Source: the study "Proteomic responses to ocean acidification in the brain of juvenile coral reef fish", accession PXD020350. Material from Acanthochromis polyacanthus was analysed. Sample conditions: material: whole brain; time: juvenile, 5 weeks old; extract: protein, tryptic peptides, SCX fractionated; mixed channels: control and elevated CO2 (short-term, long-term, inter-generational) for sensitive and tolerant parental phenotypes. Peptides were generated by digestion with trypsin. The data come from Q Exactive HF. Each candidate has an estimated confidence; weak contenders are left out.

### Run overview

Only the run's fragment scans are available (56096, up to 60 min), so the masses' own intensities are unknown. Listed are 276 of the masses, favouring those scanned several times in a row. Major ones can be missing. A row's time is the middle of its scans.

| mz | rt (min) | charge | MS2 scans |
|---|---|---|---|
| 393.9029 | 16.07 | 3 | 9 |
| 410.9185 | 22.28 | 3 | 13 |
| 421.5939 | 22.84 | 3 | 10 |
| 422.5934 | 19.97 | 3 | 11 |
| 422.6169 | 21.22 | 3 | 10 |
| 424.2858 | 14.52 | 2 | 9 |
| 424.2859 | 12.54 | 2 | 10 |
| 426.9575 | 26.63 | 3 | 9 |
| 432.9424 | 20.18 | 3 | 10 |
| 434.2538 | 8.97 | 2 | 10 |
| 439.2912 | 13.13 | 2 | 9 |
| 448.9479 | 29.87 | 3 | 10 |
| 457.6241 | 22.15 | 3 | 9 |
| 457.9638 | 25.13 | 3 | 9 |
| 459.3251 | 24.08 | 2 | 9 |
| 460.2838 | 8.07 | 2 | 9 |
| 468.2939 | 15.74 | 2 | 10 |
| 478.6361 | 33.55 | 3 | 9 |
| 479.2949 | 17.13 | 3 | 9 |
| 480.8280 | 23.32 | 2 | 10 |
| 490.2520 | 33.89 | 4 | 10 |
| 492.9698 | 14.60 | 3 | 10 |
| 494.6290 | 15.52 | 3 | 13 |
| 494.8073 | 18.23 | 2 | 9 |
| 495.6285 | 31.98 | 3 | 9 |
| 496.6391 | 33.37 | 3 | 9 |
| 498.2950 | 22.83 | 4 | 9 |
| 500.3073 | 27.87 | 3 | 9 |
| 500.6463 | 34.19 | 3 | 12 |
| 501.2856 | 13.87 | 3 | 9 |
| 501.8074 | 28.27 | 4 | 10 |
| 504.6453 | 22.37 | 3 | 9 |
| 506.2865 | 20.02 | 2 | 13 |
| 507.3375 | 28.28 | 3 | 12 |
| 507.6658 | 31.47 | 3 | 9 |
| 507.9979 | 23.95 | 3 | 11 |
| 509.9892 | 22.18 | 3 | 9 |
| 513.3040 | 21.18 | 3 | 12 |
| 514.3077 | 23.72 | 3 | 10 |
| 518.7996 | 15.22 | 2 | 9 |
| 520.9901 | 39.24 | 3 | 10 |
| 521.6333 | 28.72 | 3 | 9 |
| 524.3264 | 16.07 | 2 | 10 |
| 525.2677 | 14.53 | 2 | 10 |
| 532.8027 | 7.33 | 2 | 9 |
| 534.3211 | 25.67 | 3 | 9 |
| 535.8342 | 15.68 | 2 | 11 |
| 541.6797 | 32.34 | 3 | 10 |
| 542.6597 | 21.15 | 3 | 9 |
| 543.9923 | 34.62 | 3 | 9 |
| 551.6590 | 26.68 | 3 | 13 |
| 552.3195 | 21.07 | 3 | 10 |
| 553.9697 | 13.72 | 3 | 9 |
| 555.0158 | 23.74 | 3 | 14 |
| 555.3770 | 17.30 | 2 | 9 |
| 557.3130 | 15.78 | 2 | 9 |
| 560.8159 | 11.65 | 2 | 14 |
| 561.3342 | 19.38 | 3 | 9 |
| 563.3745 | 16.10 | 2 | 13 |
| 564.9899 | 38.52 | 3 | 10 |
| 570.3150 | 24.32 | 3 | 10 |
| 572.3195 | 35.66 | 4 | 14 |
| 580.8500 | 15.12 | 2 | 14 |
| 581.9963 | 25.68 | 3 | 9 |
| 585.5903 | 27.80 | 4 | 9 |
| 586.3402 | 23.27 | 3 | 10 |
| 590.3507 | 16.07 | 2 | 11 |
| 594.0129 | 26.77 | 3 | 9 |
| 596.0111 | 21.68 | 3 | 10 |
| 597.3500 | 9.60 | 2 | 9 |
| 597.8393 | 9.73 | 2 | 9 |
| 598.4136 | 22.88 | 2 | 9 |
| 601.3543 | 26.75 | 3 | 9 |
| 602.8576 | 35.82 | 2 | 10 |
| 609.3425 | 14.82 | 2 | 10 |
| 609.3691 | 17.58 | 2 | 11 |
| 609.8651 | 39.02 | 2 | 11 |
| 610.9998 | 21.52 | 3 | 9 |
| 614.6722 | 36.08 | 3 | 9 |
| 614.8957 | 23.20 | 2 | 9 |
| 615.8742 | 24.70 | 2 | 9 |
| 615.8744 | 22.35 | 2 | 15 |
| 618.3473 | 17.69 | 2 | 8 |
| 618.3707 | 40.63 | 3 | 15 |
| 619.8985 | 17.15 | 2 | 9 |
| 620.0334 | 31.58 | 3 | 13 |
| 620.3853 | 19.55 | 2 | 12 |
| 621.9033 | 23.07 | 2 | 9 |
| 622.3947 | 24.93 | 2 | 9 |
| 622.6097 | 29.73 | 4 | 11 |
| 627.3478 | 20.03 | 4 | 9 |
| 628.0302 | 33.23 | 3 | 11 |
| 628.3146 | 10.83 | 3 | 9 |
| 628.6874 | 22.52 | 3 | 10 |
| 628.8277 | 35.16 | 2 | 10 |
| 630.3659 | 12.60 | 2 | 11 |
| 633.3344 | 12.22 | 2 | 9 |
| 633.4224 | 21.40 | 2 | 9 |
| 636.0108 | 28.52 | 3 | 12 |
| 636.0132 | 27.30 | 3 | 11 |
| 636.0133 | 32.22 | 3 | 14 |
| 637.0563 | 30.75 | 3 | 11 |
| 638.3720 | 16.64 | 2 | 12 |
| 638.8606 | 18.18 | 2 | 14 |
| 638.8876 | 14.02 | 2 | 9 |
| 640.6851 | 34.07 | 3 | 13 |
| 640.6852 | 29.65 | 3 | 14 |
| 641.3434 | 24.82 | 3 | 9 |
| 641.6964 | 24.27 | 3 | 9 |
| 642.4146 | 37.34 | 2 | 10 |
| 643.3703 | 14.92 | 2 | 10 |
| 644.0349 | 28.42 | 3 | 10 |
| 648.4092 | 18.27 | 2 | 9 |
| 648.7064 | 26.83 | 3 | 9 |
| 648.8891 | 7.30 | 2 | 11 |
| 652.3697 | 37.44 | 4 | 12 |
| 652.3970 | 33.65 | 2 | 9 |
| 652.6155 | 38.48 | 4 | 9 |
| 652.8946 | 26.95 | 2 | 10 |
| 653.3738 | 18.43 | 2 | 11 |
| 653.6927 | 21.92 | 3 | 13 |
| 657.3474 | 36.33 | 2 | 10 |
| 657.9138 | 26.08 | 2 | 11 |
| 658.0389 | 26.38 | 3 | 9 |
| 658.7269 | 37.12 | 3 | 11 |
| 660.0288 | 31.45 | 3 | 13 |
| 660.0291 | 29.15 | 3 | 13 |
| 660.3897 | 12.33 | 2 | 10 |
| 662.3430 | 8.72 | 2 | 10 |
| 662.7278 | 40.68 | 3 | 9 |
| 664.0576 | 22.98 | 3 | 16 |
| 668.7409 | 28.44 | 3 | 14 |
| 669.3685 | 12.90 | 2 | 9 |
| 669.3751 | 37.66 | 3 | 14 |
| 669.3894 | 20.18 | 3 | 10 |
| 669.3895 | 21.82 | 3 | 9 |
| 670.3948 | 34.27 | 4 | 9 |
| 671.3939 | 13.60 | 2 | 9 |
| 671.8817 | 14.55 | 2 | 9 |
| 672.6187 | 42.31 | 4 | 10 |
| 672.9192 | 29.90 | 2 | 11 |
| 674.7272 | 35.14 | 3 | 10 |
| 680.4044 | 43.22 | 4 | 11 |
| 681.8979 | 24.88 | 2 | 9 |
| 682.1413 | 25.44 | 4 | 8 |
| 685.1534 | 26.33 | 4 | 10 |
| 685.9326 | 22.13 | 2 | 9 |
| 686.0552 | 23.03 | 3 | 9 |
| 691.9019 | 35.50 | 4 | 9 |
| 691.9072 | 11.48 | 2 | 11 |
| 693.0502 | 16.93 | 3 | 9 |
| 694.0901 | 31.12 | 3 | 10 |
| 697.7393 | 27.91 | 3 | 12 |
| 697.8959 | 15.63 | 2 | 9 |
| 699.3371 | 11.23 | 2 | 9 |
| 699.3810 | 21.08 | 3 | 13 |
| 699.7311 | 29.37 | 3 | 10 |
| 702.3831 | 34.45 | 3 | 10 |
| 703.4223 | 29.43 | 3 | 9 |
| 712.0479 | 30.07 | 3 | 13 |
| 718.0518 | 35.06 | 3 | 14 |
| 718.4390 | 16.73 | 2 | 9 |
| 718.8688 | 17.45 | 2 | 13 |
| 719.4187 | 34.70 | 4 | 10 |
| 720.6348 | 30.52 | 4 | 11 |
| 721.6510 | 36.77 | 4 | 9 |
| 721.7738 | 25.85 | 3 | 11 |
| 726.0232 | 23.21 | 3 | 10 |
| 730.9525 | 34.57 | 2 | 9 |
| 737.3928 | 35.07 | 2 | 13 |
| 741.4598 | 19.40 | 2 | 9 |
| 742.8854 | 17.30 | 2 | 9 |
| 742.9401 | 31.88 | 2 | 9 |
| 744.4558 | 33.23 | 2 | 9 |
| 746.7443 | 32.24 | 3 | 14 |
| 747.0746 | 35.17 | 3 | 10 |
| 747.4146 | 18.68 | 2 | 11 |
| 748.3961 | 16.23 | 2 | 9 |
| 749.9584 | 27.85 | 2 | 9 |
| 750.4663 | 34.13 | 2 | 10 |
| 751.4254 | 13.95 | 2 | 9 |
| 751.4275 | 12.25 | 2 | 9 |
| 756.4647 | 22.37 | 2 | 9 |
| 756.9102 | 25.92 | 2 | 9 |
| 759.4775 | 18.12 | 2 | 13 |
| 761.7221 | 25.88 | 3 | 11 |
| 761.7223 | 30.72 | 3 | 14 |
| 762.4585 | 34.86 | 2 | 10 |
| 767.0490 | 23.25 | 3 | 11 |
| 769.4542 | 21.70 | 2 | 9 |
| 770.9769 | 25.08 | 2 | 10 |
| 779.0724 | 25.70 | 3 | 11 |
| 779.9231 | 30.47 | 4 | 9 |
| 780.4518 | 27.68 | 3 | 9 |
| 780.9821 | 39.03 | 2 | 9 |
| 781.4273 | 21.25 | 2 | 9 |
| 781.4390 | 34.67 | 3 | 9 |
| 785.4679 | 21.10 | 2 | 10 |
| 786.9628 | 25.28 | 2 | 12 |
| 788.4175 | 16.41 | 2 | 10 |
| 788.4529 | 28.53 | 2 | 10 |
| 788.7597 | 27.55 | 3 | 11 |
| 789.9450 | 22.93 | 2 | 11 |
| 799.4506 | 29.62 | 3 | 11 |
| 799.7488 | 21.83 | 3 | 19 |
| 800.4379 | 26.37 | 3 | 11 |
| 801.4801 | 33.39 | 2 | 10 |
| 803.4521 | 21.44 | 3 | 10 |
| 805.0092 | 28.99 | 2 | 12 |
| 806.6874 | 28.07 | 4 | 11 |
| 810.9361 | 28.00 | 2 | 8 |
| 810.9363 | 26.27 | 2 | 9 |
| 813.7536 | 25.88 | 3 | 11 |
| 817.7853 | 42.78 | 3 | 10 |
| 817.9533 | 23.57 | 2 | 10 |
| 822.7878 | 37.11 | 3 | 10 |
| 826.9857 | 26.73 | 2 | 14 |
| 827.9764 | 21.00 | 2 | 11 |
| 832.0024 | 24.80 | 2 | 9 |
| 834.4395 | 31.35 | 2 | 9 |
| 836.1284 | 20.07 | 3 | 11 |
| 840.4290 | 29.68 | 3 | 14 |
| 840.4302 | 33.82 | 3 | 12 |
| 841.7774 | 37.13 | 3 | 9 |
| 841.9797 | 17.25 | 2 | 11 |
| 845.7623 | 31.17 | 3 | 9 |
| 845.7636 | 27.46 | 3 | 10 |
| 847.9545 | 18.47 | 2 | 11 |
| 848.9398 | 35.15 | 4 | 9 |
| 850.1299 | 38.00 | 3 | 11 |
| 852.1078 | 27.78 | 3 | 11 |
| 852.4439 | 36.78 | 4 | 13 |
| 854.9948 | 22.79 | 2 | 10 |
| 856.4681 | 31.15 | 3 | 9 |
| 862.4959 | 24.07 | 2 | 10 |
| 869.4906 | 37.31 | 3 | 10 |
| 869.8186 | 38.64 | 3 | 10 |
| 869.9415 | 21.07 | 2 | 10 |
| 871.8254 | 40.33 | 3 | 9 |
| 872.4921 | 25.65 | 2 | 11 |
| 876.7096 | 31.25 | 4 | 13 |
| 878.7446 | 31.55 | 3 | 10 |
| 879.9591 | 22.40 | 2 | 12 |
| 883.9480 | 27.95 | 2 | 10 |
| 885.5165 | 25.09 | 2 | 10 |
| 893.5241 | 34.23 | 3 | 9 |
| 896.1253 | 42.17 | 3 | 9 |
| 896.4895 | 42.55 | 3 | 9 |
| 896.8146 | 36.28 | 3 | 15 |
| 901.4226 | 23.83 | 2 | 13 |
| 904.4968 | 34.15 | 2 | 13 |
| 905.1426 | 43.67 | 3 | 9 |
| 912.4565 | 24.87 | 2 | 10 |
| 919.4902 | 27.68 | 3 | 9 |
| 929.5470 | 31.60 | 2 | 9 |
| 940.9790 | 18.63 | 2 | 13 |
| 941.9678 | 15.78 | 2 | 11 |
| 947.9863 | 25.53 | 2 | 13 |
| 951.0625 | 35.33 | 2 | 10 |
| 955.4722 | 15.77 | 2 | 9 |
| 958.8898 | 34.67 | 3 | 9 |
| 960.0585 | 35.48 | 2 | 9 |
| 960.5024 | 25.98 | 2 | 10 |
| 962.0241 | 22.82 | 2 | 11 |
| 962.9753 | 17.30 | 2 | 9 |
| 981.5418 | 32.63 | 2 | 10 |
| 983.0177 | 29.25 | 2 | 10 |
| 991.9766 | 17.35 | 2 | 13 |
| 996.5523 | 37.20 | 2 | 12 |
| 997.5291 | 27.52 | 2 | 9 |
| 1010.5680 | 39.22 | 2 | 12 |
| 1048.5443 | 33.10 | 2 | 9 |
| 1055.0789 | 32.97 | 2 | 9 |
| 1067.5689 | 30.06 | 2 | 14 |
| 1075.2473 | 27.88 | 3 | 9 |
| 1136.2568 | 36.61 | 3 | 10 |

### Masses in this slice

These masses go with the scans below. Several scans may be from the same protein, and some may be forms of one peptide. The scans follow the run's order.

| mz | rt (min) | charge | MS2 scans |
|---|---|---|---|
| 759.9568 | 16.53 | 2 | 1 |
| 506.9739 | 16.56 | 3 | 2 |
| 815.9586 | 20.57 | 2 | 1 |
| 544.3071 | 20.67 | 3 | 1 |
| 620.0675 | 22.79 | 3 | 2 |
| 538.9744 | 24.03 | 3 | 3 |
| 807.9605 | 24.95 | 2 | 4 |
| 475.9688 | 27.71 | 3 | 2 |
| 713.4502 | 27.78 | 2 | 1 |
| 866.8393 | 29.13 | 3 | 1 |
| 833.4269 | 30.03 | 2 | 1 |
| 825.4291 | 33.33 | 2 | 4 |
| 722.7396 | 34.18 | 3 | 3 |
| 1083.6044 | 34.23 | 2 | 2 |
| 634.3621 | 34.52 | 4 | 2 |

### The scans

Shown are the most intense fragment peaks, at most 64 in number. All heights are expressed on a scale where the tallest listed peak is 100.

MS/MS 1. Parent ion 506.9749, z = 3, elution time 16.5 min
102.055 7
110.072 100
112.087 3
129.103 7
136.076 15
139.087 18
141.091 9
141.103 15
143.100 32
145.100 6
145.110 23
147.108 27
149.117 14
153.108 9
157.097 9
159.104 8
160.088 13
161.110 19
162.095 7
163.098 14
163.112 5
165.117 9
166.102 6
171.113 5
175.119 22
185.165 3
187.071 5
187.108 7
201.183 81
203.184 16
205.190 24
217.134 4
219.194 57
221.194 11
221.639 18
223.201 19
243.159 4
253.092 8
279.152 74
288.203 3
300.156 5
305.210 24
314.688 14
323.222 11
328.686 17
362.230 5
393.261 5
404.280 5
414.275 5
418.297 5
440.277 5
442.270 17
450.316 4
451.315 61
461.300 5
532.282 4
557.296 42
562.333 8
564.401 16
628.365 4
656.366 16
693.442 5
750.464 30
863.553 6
First choice: [iTRAQ8plex]-HDVIGEIK[iTRAQ8plex], 0.99
Ions assigned: 102.055 [imm. E], 110.072 [imm. H], 221.639 [b1^2], 279.152 [b2^2], 300.156 [int IGE], 305.210 [cleaved tag], 328.686 [b3^2], 414.275 [a1], 442.270 [b1], 451.315 [y1], 557.296 [b2], 564.401 [y2], 628.365 [a3], 656.366 [b3], 693.442 [y3], 750.464 [y4], 863.553 [y5]

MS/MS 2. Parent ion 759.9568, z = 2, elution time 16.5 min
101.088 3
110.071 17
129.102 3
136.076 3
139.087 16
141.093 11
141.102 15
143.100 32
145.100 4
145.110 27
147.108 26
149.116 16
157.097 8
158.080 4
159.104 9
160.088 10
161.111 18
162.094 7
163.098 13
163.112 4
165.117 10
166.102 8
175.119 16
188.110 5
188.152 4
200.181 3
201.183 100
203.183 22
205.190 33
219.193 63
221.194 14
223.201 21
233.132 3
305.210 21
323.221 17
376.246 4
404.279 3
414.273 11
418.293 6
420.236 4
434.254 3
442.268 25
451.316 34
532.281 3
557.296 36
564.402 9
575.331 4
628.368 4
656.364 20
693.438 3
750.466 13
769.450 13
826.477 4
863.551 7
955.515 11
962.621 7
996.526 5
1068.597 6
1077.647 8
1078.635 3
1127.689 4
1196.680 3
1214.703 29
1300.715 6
The same neutral mass as scan 1, in a different charge state and at about the same time. Shared peaks include scan 1's b1, b2, b3, y1, y2, y3, y4 and y5.
First choice: [iTRAQ8plex]-HDVIGEIK[iTRAQ8plex], 0.99
Ions assigned: 110.071 [imm. H], 305.210 [cleaved tag], 414.273 [a1], 442.268 [b1], 451.316 [y1], 557.296 [b2], 564.402 [y2], 628.368 [a3], 656.364 [b3], 693.438 [y3], 750.466 [y4], 769.450 [b4], 826.477 [b5], 863.551 [y5], 955.515 [b6], 962.621 [y6], 1068.597 [b7], 1077.647 [y7]

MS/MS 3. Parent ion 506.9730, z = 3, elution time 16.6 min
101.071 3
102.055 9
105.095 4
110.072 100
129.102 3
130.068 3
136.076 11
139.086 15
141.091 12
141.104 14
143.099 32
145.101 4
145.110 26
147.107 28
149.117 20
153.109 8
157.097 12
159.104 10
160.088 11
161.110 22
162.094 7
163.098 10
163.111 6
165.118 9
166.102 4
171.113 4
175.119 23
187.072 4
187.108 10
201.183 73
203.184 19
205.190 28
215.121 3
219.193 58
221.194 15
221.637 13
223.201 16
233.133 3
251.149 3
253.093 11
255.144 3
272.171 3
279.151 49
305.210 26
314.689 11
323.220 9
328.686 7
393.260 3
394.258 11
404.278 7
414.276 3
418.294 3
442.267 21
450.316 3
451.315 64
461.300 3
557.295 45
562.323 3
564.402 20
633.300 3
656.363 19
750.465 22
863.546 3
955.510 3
The same neutral mass as scan 2, at another charge and at about the same time. The peaks in common include that scan's b1, b2, b3, b6, y1, y2, y4 and y5.
First choice: [iTRAQ8plex]-HDVIGEIK[iTRAQ8plex], 0.99
Ions assigned: 102.055 [imm. E], 110.072 [imm. H], 221.637 [b1^2], 279.151 [b2^2], 305.210 [cleaved tag], 328.686 [b3^2], 414.276 [a1], 442.267 [b1], 451.315 [y1], 557.295 [b2], 564.402 [y2], 656.363 [b3], 750.465 [y4], 863.546 [y5], 955.510 [b6]

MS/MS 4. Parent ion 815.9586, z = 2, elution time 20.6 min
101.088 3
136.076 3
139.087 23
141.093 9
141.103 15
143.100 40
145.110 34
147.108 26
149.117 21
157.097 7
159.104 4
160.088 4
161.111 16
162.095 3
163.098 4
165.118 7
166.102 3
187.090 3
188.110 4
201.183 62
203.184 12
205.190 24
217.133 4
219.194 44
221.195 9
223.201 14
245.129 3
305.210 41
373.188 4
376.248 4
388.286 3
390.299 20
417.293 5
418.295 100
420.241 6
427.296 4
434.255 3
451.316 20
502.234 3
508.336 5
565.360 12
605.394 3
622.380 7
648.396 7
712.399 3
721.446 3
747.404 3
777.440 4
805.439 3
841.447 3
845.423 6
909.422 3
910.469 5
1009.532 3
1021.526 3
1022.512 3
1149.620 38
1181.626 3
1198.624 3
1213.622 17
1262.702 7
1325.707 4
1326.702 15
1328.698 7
First choice: [iTRAQ8plex]-IPFQEM[Oxidation]GGK[iTRAQ8plex], 0.99
Ions assigned: 305.210 [cleaved tag], 373.188 [int PFQ], 390.299 [a1], 418.295 [b1], 451.316 [y1], 508.336 [y2], 565.360 [y3], 648.396 [y4-CH4SO], 712.399 [y4], 777.440 [y5-CH4SO], 841.447 [y5], 1149.620 [y8-CH4SO], 1213.622 [y8]

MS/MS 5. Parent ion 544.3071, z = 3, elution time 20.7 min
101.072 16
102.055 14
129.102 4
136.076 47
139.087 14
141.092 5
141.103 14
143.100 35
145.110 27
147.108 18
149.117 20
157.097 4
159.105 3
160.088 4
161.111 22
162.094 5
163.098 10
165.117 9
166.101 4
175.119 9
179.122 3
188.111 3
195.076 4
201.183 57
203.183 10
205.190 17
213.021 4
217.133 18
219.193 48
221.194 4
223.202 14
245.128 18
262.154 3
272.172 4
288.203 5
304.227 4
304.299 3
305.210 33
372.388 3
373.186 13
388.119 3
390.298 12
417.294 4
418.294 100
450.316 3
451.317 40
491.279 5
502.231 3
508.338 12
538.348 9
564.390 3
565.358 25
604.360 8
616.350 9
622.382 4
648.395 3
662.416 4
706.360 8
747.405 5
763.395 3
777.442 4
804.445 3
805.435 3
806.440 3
Same neutral mass as scan 4, at another charge and at about the same time. The peaks in common include that scan's b1, y1, y2 and y3.
First choice: [iTRAQ8plex]-IPFQEM[Oxidation]GGK[iTRAQ8plex], 0.95
Ions assigned: 101.072 [imm. Q], 102.055 [imm. E], 305.210 [cleaved tag], 373.186 [int PFQ], 390.298 [a1], 418.294 [b1], 451.317 [y1], 502.231 [int PFQE], 508.338 [y2], 565.358 [y3], 648.395 [y4-CH4SO], 662.416 [b3], 777.442 [y5-CH4SO]

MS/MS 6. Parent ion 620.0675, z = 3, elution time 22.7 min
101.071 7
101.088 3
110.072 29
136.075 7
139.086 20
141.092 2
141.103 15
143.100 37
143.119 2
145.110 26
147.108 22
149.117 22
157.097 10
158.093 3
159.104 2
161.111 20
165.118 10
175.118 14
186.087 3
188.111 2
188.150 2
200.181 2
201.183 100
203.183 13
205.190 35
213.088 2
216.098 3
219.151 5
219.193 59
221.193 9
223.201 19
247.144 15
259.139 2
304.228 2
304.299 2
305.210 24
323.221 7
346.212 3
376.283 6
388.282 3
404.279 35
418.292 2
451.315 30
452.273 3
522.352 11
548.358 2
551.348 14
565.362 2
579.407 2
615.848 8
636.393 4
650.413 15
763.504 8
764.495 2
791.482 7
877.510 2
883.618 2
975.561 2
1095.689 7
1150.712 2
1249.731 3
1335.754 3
First choice: [iTRAQ8plex]-VFVLPDK[iTRAQ8plex]K[iTRAQ8plex], 0.99
Ions assigned: 305.210 [cleaved tag], 376.283 [a1], 404.279 [b1], 451.315 [y1], 548.358 [y4^2], 551.348 [b2], 650.413 [b3], 763.504 [b4], 883.618 [y2], 1095.689 [y4]

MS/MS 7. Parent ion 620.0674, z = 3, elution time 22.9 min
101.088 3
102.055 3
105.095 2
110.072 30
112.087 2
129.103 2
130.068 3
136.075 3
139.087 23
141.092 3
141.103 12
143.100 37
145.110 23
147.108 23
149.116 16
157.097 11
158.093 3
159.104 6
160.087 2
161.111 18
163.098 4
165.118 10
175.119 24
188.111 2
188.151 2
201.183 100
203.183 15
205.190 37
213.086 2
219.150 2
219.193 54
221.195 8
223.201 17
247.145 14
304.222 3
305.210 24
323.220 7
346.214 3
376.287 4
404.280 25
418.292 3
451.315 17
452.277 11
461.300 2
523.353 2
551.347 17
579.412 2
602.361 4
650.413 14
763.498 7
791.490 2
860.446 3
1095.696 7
Same precursor as scan 6 and at about the same time. The peaks in common include that scan's b1, b2, b3, b4, y1 and y4.
First choice: [iTRAQ8plex]-VFVLPDK[iTRAQ8plex]K[iTRAQ8plex], 0.90
Ions assigned: 305.210 [cleaved tag], 376.287 [a1], 404.280 [b1], 451.315 [y1], 523.353 [a2], 551.347 [b2], 650.413 [b3], 763.498 [b4], 1095.696 [y4]

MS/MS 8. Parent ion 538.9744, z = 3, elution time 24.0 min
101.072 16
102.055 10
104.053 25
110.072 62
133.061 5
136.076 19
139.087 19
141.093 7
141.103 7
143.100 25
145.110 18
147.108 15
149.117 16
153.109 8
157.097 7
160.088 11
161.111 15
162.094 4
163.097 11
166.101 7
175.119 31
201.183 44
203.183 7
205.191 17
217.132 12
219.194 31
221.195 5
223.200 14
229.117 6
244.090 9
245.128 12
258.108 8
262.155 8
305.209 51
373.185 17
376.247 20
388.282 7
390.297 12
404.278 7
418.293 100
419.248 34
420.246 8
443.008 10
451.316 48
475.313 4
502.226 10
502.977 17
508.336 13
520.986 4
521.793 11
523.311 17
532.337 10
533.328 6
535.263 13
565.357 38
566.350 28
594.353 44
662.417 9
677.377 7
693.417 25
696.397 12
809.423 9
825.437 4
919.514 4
Relative to scan 5, the neutral mass is about 16.00 Da lighter. Shared peaks include that scan's b1, b3, y1, y2 and y3.
First choice: [iTRAQ8plex]-IPFQEMGGK[iTRAQ8plex], 0.99
Ions assigned: 101.072 [imm. Q], 102.055 [imm. E], 104.053 [imm. M], 305.209 [cleaved tag], 373.185 [int PFQ], 390.297 [a1], 418.293 [b1], 451.316 [y1], 502.226 [int PFQE], 508.336 [y2], 565.357 [y3], 662.417 [b3], 696.397 [y4], 825.437 [y5], 919.514 [b5]

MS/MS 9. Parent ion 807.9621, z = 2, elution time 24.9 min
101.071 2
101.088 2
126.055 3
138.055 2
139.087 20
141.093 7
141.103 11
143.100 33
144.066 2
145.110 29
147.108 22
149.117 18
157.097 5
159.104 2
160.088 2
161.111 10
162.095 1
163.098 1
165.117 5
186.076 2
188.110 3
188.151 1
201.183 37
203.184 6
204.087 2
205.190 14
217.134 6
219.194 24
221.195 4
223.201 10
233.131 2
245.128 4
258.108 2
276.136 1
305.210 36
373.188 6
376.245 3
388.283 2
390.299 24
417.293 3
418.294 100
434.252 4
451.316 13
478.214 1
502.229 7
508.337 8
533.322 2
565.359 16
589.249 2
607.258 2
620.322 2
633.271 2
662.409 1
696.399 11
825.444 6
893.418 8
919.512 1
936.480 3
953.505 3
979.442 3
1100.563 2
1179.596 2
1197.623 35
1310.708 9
Same neutral mass as scan 8, at another charge. Shared peaks include scan 8's b1, b3, b5, y1, y2, y3, y4 and y5.
First choice: [iTRAQ8plex]-IPFQEMGGK[iTRAQ8plex], 0.99
Ions assigned: 101.071 [imm. Q], 305.210 [cleaved tag], 373.188 [int PFQ], 390.299 [a1], 418.294 [b1], 451.316 [y1], 502.229 [int PFQE], 508.337 [y2], 565.359 [y3], 633.271 [int PFQEM], 662.409 [b3], 696.399 [y4], 825.444 [y5], 919.512 [b5], 936.480 [y6-NH3], 953.505 [y6], 1100.563 [y7], 1179.596 [y8-H2O], 1197.623 [y8]

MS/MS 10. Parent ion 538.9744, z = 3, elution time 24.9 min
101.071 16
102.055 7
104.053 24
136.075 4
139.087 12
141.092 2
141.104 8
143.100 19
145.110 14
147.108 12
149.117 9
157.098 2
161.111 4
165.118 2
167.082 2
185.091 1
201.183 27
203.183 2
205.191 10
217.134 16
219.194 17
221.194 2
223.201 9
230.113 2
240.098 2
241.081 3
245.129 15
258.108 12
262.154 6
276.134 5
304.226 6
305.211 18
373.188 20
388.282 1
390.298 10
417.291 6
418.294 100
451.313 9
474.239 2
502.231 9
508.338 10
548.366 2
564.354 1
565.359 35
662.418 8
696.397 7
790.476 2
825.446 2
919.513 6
Same precursor as scan 8. Recurring here: scan 8's b1, b3, b5, y1, y2, y3, y4 and y5.
First choice: [iTRAQ8plex]-IPFQEMGGK[iTRAQ8plex], 0.99
Ions assigned: 101.071 [imm. Q], 102.055 [imm. E], 104.053 [imm. M], 217.134 [int PF-CO], 230.113 [int QE-CO], 240.098 [int QE-H2O], 245.129 [int PF], 258.108 [int QE], 276.134 [int FQ], 305.211 [cleaved tag], 373.188 [int PFQ], 390.298 [a1], 418.294 [b1], 451.313 [y1], 502.231 [int PFQE], 508.338 [y2], 565.359 [y3], 662.418 [b3], 696.397 [y4], 790.476 [b4], 825.446 [y5], 919.513 [b5]

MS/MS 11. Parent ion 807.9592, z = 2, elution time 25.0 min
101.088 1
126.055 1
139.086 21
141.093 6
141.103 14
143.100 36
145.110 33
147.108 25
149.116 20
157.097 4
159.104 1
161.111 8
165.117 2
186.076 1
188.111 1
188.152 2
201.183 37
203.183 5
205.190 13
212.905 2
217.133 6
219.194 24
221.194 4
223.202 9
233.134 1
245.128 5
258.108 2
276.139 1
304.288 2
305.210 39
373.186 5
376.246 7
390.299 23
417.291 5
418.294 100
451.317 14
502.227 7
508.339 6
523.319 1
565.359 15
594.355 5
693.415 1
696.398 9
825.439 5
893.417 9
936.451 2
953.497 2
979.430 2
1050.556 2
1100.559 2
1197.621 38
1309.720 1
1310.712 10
Same neutral mass as scan 8, in a different charge state. The peaks in common include that scan's b1, y1, y2, y3, y4 and y5.
First choice: [iTRAQ8plex]-IPFQEMGGK[iTRAQ8plex], 0.99
Ions assigned: 305.210 [cleaved tag], 373.186 [int PFQ], 390.299 [a1], 418.294 [b1], 451.317 [y1], 502.227 [int PFQE], 508.339 [y2], 565.359 [y3], 696.398 [y4], 825.439 [y5], 953.497 [y6], 1050.556 [b6], 1100.559 [y7], 1197.621 [y8]

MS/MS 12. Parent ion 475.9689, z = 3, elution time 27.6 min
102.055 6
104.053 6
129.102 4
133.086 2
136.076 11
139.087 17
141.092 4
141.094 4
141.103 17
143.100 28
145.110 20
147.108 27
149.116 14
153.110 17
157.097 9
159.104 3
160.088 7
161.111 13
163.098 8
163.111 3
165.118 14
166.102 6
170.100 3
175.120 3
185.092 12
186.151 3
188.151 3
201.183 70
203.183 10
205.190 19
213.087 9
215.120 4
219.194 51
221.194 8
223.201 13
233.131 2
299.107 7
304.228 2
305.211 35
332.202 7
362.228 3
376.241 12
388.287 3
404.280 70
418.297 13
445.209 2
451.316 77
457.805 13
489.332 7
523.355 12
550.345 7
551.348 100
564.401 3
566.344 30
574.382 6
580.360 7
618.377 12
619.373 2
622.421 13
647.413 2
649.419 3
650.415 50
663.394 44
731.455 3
Compared with scan 7, the neutral mass is about 432.30 Da lighter. Recurring here: scan 7's b1, b2, b3 and y1. Shifted by that mass: scan 7's y4 to 663.394 (y3 here).
First choice: [iTRAQ8plex]-VFVLPDK[iTRAQ8plex], 0.99
Ions assigned: 185.092 [int PD-CO], 213.087 [int PD], 305.211 [cleaved tag], 332.202 [y3^2], 404.280 [b1], 451.316 [y1], 523.355 [a2], 551.348 [b2], 566.344 [y2], 622.421 [a3], 650.415 [b3], 663.394 [y3]

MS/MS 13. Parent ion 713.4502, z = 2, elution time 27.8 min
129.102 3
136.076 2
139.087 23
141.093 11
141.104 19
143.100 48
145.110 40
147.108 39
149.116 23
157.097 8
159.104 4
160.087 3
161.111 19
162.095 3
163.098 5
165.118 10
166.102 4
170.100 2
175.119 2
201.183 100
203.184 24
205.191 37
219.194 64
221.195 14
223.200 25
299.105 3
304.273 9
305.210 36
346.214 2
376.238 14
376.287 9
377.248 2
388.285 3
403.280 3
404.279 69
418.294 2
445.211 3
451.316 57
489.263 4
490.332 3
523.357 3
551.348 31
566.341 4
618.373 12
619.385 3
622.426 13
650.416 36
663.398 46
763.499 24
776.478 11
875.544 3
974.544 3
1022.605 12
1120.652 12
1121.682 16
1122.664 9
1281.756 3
The same neutral mass as scan 12, at another charge and at about the same time. The peaks in common include that scan's b1, b2, b3, y1, y2 and y3.
First choice: [iTRAQ8plex]-VFVLPDK[iTRAQ8plex], 0.99
Ions assigned: 305.210 [cleaved tag], 376.287 [a1], 404.279 [b1], 451.316 [y1], 523.357 [a2], 551.348 [b2], 566.341 [y2], 622.426 [a3], 650.416 [b3], 663.398 [y3], 763.499 [b4], 776.478 [y4], 875.544 [y5], 1022.605 [y6]

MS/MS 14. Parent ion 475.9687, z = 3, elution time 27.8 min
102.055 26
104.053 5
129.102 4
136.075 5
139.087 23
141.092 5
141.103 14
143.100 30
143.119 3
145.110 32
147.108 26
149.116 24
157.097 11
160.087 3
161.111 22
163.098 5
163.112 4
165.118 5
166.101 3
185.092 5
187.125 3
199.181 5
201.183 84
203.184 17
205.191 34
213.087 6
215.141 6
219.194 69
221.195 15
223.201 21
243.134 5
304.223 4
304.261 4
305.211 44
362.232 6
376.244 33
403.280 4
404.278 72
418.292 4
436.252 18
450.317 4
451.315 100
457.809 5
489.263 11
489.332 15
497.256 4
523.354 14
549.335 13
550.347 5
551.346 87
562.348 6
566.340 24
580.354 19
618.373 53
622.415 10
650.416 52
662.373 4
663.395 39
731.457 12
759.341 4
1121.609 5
The same precursor as scan 12 and at about the same time. Recurring here: scan 12's b1, b2, b3, y1, y2 and y3.
First choice: [iTRAQ8plex]-VFVLPDK[iTRAQ8plex], 0.99
Ions assigned: 305.211 [cleaved tag], 404.278 [b1], 451.315 [y1], 523.354 [a2], 551.346 [b2], 566.340 [y2], 622.415 [a3], 650.416 [b3], 663.395 [y3]

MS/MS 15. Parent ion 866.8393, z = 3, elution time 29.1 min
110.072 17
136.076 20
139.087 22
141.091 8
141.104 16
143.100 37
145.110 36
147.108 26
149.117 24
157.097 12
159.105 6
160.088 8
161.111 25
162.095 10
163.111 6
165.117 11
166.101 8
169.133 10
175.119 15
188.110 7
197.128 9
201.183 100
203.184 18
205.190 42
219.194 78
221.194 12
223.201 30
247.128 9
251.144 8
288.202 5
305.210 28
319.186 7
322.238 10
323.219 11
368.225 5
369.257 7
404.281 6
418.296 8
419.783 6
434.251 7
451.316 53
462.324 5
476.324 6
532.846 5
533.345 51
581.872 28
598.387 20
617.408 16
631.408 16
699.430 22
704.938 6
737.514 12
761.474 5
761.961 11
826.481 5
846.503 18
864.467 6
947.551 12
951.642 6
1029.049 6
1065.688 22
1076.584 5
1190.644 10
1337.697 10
First choice: [iTRAQ8plex]-K[iTRAQ8plex]TLNPVFNETFTFK[iTRAQ8plex], 0.99
Ions assigned: 305.210 [cleaved tag], 369.257 [b1^2], 419.783 [b2^2], 451.316 [y1], 476.324 [b3^2], 533.345 [b4^2], 581.872 [b5^2], 598.387 [y2], 631.408 [b6^2], 699.430 [y3], 704.938 [b7^2], 737.514 [b1], 761.961 [b8^2], 826.481 [b9^2], 846.503 [y4], 947.551 [y5], 951.642 [b3], 1065.688 [b4], 1076.584 [y6], 1190.644 [y7], 1337.697 [y8]

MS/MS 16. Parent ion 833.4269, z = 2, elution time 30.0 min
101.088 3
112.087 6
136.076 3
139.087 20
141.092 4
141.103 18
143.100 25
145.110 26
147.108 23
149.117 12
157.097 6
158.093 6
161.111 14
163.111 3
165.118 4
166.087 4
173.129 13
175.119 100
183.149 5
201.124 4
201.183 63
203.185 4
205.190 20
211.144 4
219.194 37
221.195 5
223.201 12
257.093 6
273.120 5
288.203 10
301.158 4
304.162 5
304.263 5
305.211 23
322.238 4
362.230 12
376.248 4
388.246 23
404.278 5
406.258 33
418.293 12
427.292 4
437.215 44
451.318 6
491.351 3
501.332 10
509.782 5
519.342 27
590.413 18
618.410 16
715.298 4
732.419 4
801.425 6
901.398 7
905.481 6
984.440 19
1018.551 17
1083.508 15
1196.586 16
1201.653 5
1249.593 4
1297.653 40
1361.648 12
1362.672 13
First choice: [iTRAQ8plex]-TLVM[Oxidation]SVYDFDR, 0.99
Ions assigned: 112.087 [imm. R-NH3], 136.076 [imm. Y], 158.093 [y1-NH3], 175.119 [y1], 273.120 [y2-NH3], 305.211 [cleaved tag], 406.258 [b1], 437.215 [y3], 491.351 [a2], 501.332 [b2-H2O], 519.342 [b2], 590.413 [a3], 618.410 [b3], 715.298 [y5], 801.425 [precursor-CH4SO^2], 901.398 [y7], 984.440 [y8-CH4SO], 1083.508 [y9-CH4SO], 1196.586 [y10-CH4SO]

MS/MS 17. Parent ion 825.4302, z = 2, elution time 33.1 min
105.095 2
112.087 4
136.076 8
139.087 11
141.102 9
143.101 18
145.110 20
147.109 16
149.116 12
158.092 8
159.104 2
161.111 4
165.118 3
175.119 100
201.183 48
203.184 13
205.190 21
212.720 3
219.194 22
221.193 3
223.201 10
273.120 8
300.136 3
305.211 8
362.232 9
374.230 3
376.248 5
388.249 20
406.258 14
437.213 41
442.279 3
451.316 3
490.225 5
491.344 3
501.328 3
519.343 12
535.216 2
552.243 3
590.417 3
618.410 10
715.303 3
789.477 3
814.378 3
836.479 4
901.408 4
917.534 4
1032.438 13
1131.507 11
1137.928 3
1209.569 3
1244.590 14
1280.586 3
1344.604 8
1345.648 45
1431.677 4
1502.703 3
Relative to scan 16, this peptide measures about 15.99 Da lighter. The peaks in common include scan 16's b1, b2, b3, y1, y3, y5 and y7.
First choice: [iTRAQ8plex]-TLVMSVYDFDR, 0.99
Ions assigned: 112.087 [imm. R-NH3], 136.076 [imm. Y], 158.092 [y1-NH3], 175.119 [y1], 273.120 [y2-NH3], 305.211 [cleaved tag], 406.258 [b1], 437.213 [y3], 491.344 [a2], 501.328 [b2-H2O], 519.343 [b2], 535.216 [y4-NH3], 552.243 [y4], 590.417 [a3], 618.410 [b3], 715.303 [y5], 814.378 [y6], 836.479 [b5], 901.408 [y7], 917.534 [b6-H2O], 1032.438 [y8], 1131.507 [y9], 1244.590 [y10]

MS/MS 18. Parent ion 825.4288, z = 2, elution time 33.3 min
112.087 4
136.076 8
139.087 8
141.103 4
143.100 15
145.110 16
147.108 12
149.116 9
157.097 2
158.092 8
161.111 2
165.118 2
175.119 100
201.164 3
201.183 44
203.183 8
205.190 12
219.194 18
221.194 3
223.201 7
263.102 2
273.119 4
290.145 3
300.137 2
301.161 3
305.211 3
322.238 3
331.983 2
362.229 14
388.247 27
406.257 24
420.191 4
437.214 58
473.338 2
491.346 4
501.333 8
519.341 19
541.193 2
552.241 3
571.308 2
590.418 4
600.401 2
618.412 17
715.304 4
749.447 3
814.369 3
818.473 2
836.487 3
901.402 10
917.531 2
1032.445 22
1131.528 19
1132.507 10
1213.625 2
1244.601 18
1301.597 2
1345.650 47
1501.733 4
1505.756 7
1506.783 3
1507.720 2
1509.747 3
Same precursor as scan 17 and at about the same time. Shared peaks include scan 17's y3, y4, y5, y6, y7, y8, y9 and y10.
First choice: [iTRAQ8plex]-TLVMSVYDFDR, 0.99
Ions assigned: 112.087 [imm. R-NH3], 136.076 [imm. Y], 158.092 [y1-NH3], 175.119 [y1], 263.102 [int DF], 273.119 [y2-NH3], 290.145 [y2], 305.211 [cleaved tag], 406.257 [b1], 420.191 [y3-NH3], 437.214 [y3], 491.346 [a2], 501.333 [b2-H2O], 519.341 [b2], 541.193 [int YDFD], 552.241 [y4], 590.418 [a3], 600.401 [b3-H2O], 618.412 [b3], 715.304 [y5], 749.447 [b4], 814.369 [y6], 818.473 [b5-H2O], 836.487 [b5], 901.402 [y7], 917.531 [b6-H2O], 1032.445 [y8], 1131.528 [y9], 1213.625 [b8], 1244.601 [y10]

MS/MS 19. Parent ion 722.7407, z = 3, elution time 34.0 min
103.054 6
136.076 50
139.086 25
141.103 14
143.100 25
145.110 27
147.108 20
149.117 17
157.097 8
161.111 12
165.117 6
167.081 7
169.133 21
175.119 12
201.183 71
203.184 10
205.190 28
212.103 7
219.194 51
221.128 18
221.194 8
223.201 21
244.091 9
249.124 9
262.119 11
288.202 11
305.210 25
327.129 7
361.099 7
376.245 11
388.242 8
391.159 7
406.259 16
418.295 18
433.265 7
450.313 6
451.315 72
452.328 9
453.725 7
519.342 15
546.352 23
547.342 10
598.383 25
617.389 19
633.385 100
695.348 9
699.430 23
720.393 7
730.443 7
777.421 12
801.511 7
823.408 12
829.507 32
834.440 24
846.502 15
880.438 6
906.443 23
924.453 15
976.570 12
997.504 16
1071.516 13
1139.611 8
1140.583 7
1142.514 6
Compared with scan 15, the neutral mass is about 432.30 Da lighter. The peaks in common include scan 15's y1, y2, y3 and y4. Moved by the same mass: scan 15's b3 to 519.342 (b2 here), b4 to 633.385 (b3 here).
First choice: [iTRAQ8plex]-TLNPVFNETFTFK[iTRAQ8plex], 0.99
Ions assigned: 305.210 [cleaved tag], 391.159 [int FNE], 406.259 [b1], 451.315 [y1], 519.342 [b2], 598.383 [y2], 633.385 [b3], 699.430 [y3], 730.443 [b4], 801.511 [a5], 829.507 [b5], 846.502 [y4], 976.570 [b6]

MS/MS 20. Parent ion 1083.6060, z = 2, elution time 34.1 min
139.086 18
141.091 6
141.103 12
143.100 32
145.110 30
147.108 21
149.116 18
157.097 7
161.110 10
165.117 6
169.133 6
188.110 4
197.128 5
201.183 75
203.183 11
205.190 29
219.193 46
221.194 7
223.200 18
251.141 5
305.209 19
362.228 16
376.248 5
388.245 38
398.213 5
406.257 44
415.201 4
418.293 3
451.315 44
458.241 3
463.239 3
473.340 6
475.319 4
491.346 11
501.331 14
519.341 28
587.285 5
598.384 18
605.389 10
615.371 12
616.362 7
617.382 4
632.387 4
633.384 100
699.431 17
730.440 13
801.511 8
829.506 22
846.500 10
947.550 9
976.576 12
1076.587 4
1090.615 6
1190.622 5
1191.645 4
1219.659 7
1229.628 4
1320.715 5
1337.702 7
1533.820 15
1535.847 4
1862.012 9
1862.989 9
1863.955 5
Same neutral mass as scan 19, at another charge and at about the same time. The peaks in common include scan 19's b3, b4, b5, b6, y1, y2, y3 and y4.
First choice: [iTRAQ8plex]-TLNPVFNETFTFK[iTRAQ8plex], 0.99
Ions assigned: 169.133 [int PV-CO], 197.128 [int PV], 305.209 [cleaved tag], 406.257 [b1], 451.315 [y1], 458.241 [int NPVF], 491.346 [a2], 501.331 [b2-H2O], 519.341 [b2], 598.384 [y2], 605.389 [a3], 615.371 [b3-H2O], 616.362 [b3-NH3], 633.384 [b3], 699.431 [y3], 730.440 [b4], 801.511 [a5], 829.506 [b5], 846.500 [y4], 947.550 [y5], 976.576 [b6], 1076.587 [y6], 1090.615 [b7], 1190.622 [y7], 1219.659 [b8], 1320.715 [b9], 1337.702 [y8], 1533.820 [y10]

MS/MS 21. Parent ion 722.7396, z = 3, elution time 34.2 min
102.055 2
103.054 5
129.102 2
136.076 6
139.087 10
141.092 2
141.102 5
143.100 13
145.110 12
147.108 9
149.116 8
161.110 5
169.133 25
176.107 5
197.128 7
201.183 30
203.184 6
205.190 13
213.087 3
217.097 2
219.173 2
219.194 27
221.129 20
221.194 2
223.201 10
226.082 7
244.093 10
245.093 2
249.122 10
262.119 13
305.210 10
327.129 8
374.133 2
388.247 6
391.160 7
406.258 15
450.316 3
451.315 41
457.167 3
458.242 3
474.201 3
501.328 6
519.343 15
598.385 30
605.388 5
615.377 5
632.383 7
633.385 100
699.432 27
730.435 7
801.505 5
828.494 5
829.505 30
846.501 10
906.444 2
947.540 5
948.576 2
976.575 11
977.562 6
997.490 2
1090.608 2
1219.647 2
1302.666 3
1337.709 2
The same neutral mass as scan 20, at another charge and at about the same time. Recurring here: scan 20's b7, b8, y1, y2, y3, y4, y5 and y8.
First choice: [iTRAQ8plex]-TLNPVFNETFTFK[iTRAQ8plex], 0.99
Ions assigned: 102.055 [imm. E], 169.133 [int PV-CO], 197.128 [int PV], 221.129 [int TF-CO], 226.082 [int NE-H2O], 244.093 [int NE], 249.122 [int TF], 262.119 [int FN], 305.210 [cleaved tag], 391.160 [int FNE], 406.258 [b1], 451.315 [y1], 501.328 [b2-H2O], 519.343 [b2], 598.385 [y2], 605.388 [a3], 615.377 [b3-H2O], 633.385 [b3], 699.432 [y3], 730.435 [b4], 801.505 [a5], 828.494 [y4-H2O], 829.505 [b5], 846.501 [y4], 947.540 [y5], 948.576 [a6], 976.575 [b6], 1090.608 [b7], 1219.647 [b8], 1337.709 [y8]

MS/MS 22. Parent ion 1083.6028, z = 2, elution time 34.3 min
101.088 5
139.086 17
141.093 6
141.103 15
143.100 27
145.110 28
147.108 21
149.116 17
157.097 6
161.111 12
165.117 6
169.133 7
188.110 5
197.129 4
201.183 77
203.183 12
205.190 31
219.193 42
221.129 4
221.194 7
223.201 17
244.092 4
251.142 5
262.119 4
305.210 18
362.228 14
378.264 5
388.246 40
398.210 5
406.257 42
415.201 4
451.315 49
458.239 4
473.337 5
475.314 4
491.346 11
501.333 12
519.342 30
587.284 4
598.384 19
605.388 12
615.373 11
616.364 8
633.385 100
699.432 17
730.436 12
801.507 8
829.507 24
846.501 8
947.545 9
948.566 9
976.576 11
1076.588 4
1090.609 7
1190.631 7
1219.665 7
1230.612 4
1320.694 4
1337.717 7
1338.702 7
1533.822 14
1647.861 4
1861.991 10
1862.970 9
The same neutral mass as scan 21, at another charge and at about the same time. Shared peaks include that scan's b6, b7, b8, y1, y2, y3, y4 and y5.
First choice: [iTRAQ8plex]-TLNPVFNETFTFK[iTRAQ8plex], 0.99
Ions assigned: 169.133 [int PV-CO], 197.129 [int PV], 244.092 [int NE], 262.119 [int FN], 305.210 [cleaved tag], 378.264 [a1], 406.257 [b1], 451.315 [y1], 458.239 [int NPVF], 491.346 [a2], 501.333 [b2-H2O], 519.342 [b2], 587.284 [int PVFNE], 598.384 [y2], 605.388 [a3], 615.373 [b3-H2O], 616.364 [b3-NH3], 633.385 [b3], 699.432 [y3], 730.436 [b4], 801.507 [a5], 829.507 [b5], 846.501 [y4], 947.545 [y5], 976.576 [b6], 1076.588 [y6], 1090.609 [b7], 1190.631 [y7], 1219.665 [b8], 1320.694 [b9], 1533.822 [y10], 1647.861 [y11]

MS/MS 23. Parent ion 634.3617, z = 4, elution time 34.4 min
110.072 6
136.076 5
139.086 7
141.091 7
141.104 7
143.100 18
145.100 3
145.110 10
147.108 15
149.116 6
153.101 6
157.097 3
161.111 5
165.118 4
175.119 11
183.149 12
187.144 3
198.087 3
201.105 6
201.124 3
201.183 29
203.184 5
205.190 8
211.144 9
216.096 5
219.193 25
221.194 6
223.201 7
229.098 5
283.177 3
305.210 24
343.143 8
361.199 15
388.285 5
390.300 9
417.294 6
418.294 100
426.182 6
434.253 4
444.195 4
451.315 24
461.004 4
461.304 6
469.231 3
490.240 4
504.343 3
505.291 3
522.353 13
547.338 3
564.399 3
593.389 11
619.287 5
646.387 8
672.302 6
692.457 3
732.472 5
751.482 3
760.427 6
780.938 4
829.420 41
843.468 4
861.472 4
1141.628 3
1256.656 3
First choice: [iTRAQ8plex]-IPMNTLDLAK[iTRAQ8plex]PIEEWR, 0.99
Ions assigned: 175.119 [y1], 305.210 [cleaved tag], 343.143 [int PMN], 361.199 [y2], 390.300 [a1], 418.294 [b1], 469.231 [int PIEE], 490.240 [y3], 619.287 [y4], 646.387 [b3], 672.302 [int PMNTLD], 760.427 [b4], 780.938 [y10^2], 829.420 [y6], 843.468 [b5-H2O], 861.472 [b5]

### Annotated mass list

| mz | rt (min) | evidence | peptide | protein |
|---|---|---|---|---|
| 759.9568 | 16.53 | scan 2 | [iTRAQ8plex]-HDVIGEIK[iTRAQ8plex] | Synaptotagmin IIa (A0A3Q1GQI1) |
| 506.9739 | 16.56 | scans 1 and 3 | [iTRAQ8plex]-HDVIGEIK[iTRAQ8plex] | Synaptotagmin IIa (A0A3Q1GQI1) |
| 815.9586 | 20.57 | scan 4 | [iTRAQ8plex]-IPFQEM[Oxidation]GGK[iTRAQ8plex] | Synaptotagmin IIa (A0A3Q1GQI1) |
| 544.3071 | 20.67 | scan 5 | [iTRAQ8plex]-IPFQEM[Oxidation]GGK[iTRAQ8plex] | Synaptotagmin IIa (A0A3Q1GQI1) |
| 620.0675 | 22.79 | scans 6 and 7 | [iTRAQ8plex]-VFVLPDK[iTRAQ8plex]K[iTRAQ8plex] | Synaptotagmin IIa (A0A3Q1GQI1) |
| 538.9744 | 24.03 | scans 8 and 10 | [iTRAQ8plex]-IPFQEMGGK[iTRAQ8plex] | Synaptotagmin IIa (A0A3Q1GQI1) |
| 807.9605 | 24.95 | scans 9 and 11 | [iTRAQ8plex]-IPFQEMGGK[iTRAQ8plex] | Synaptotagmin IIa (A0A3Q1GQI1) |
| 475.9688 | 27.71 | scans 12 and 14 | [iTRAQ8plex]-VFVLPDK[iTRAQ8plex] | Synaptotagmin IIa (A0A3Q1GQI1) |
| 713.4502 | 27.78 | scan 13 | [iTRAQ8plex]-VFVLPDK[iTRAQ8plex] | Synaptotagmin IIa (A0A3Q1GQI1) |
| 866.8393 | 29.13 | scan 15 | [iTRAQ8plex]-K[iTRAQ8plex]TLNPVFNETFTFK[iTRAQ8plex] | Synaptotagmin IIa (A0A3Q1GQI1) |
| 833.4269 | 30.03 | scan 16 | [iTRAQ8plex]-TLVM[Oxidation]SVYDFDR | Synaptotagmin IIa (A0A3Q1GQI1) |
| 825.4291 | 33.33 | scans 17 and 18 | [iTRAQ8plex]-TLVMSVYDFDR | Synaptotagmin IIa (A0A3Q1GQI1) |
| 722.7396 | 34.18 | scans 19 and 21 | [iTRAQ8plex]-TLNPVFNETFTFK[iTRAQ8plex] | Synaptotagmin IIa (A0A3Q1GQI1) |
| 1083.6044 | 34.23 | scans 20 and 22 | [iTRAQ8plex]-TLNPVFNETFTFK[iTRAQ8plex] | Synaptotagmin IIa (A0A3Q1GQI1) |
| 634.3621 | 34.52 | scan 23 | [iTRAQ8plex]-IPMNTLDLAK[iTRAQ8plex]PIEEWR | Synaptotagmin IIa (A0A3Q1GQI1) |

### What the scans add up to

- Scans 1, 2, 3, 4, 5, 6, 7, 8, 9, 10, 11, 12, 13, 14, 15, 16, 17, 18, 19, 20, 21, 22 and 23: 8 peptides of Synaptotagmin IIa (A0A3Q1GQI1). These scans cover residues 190-197, 207-220, 223-242 and 246-269 of its 433 residues.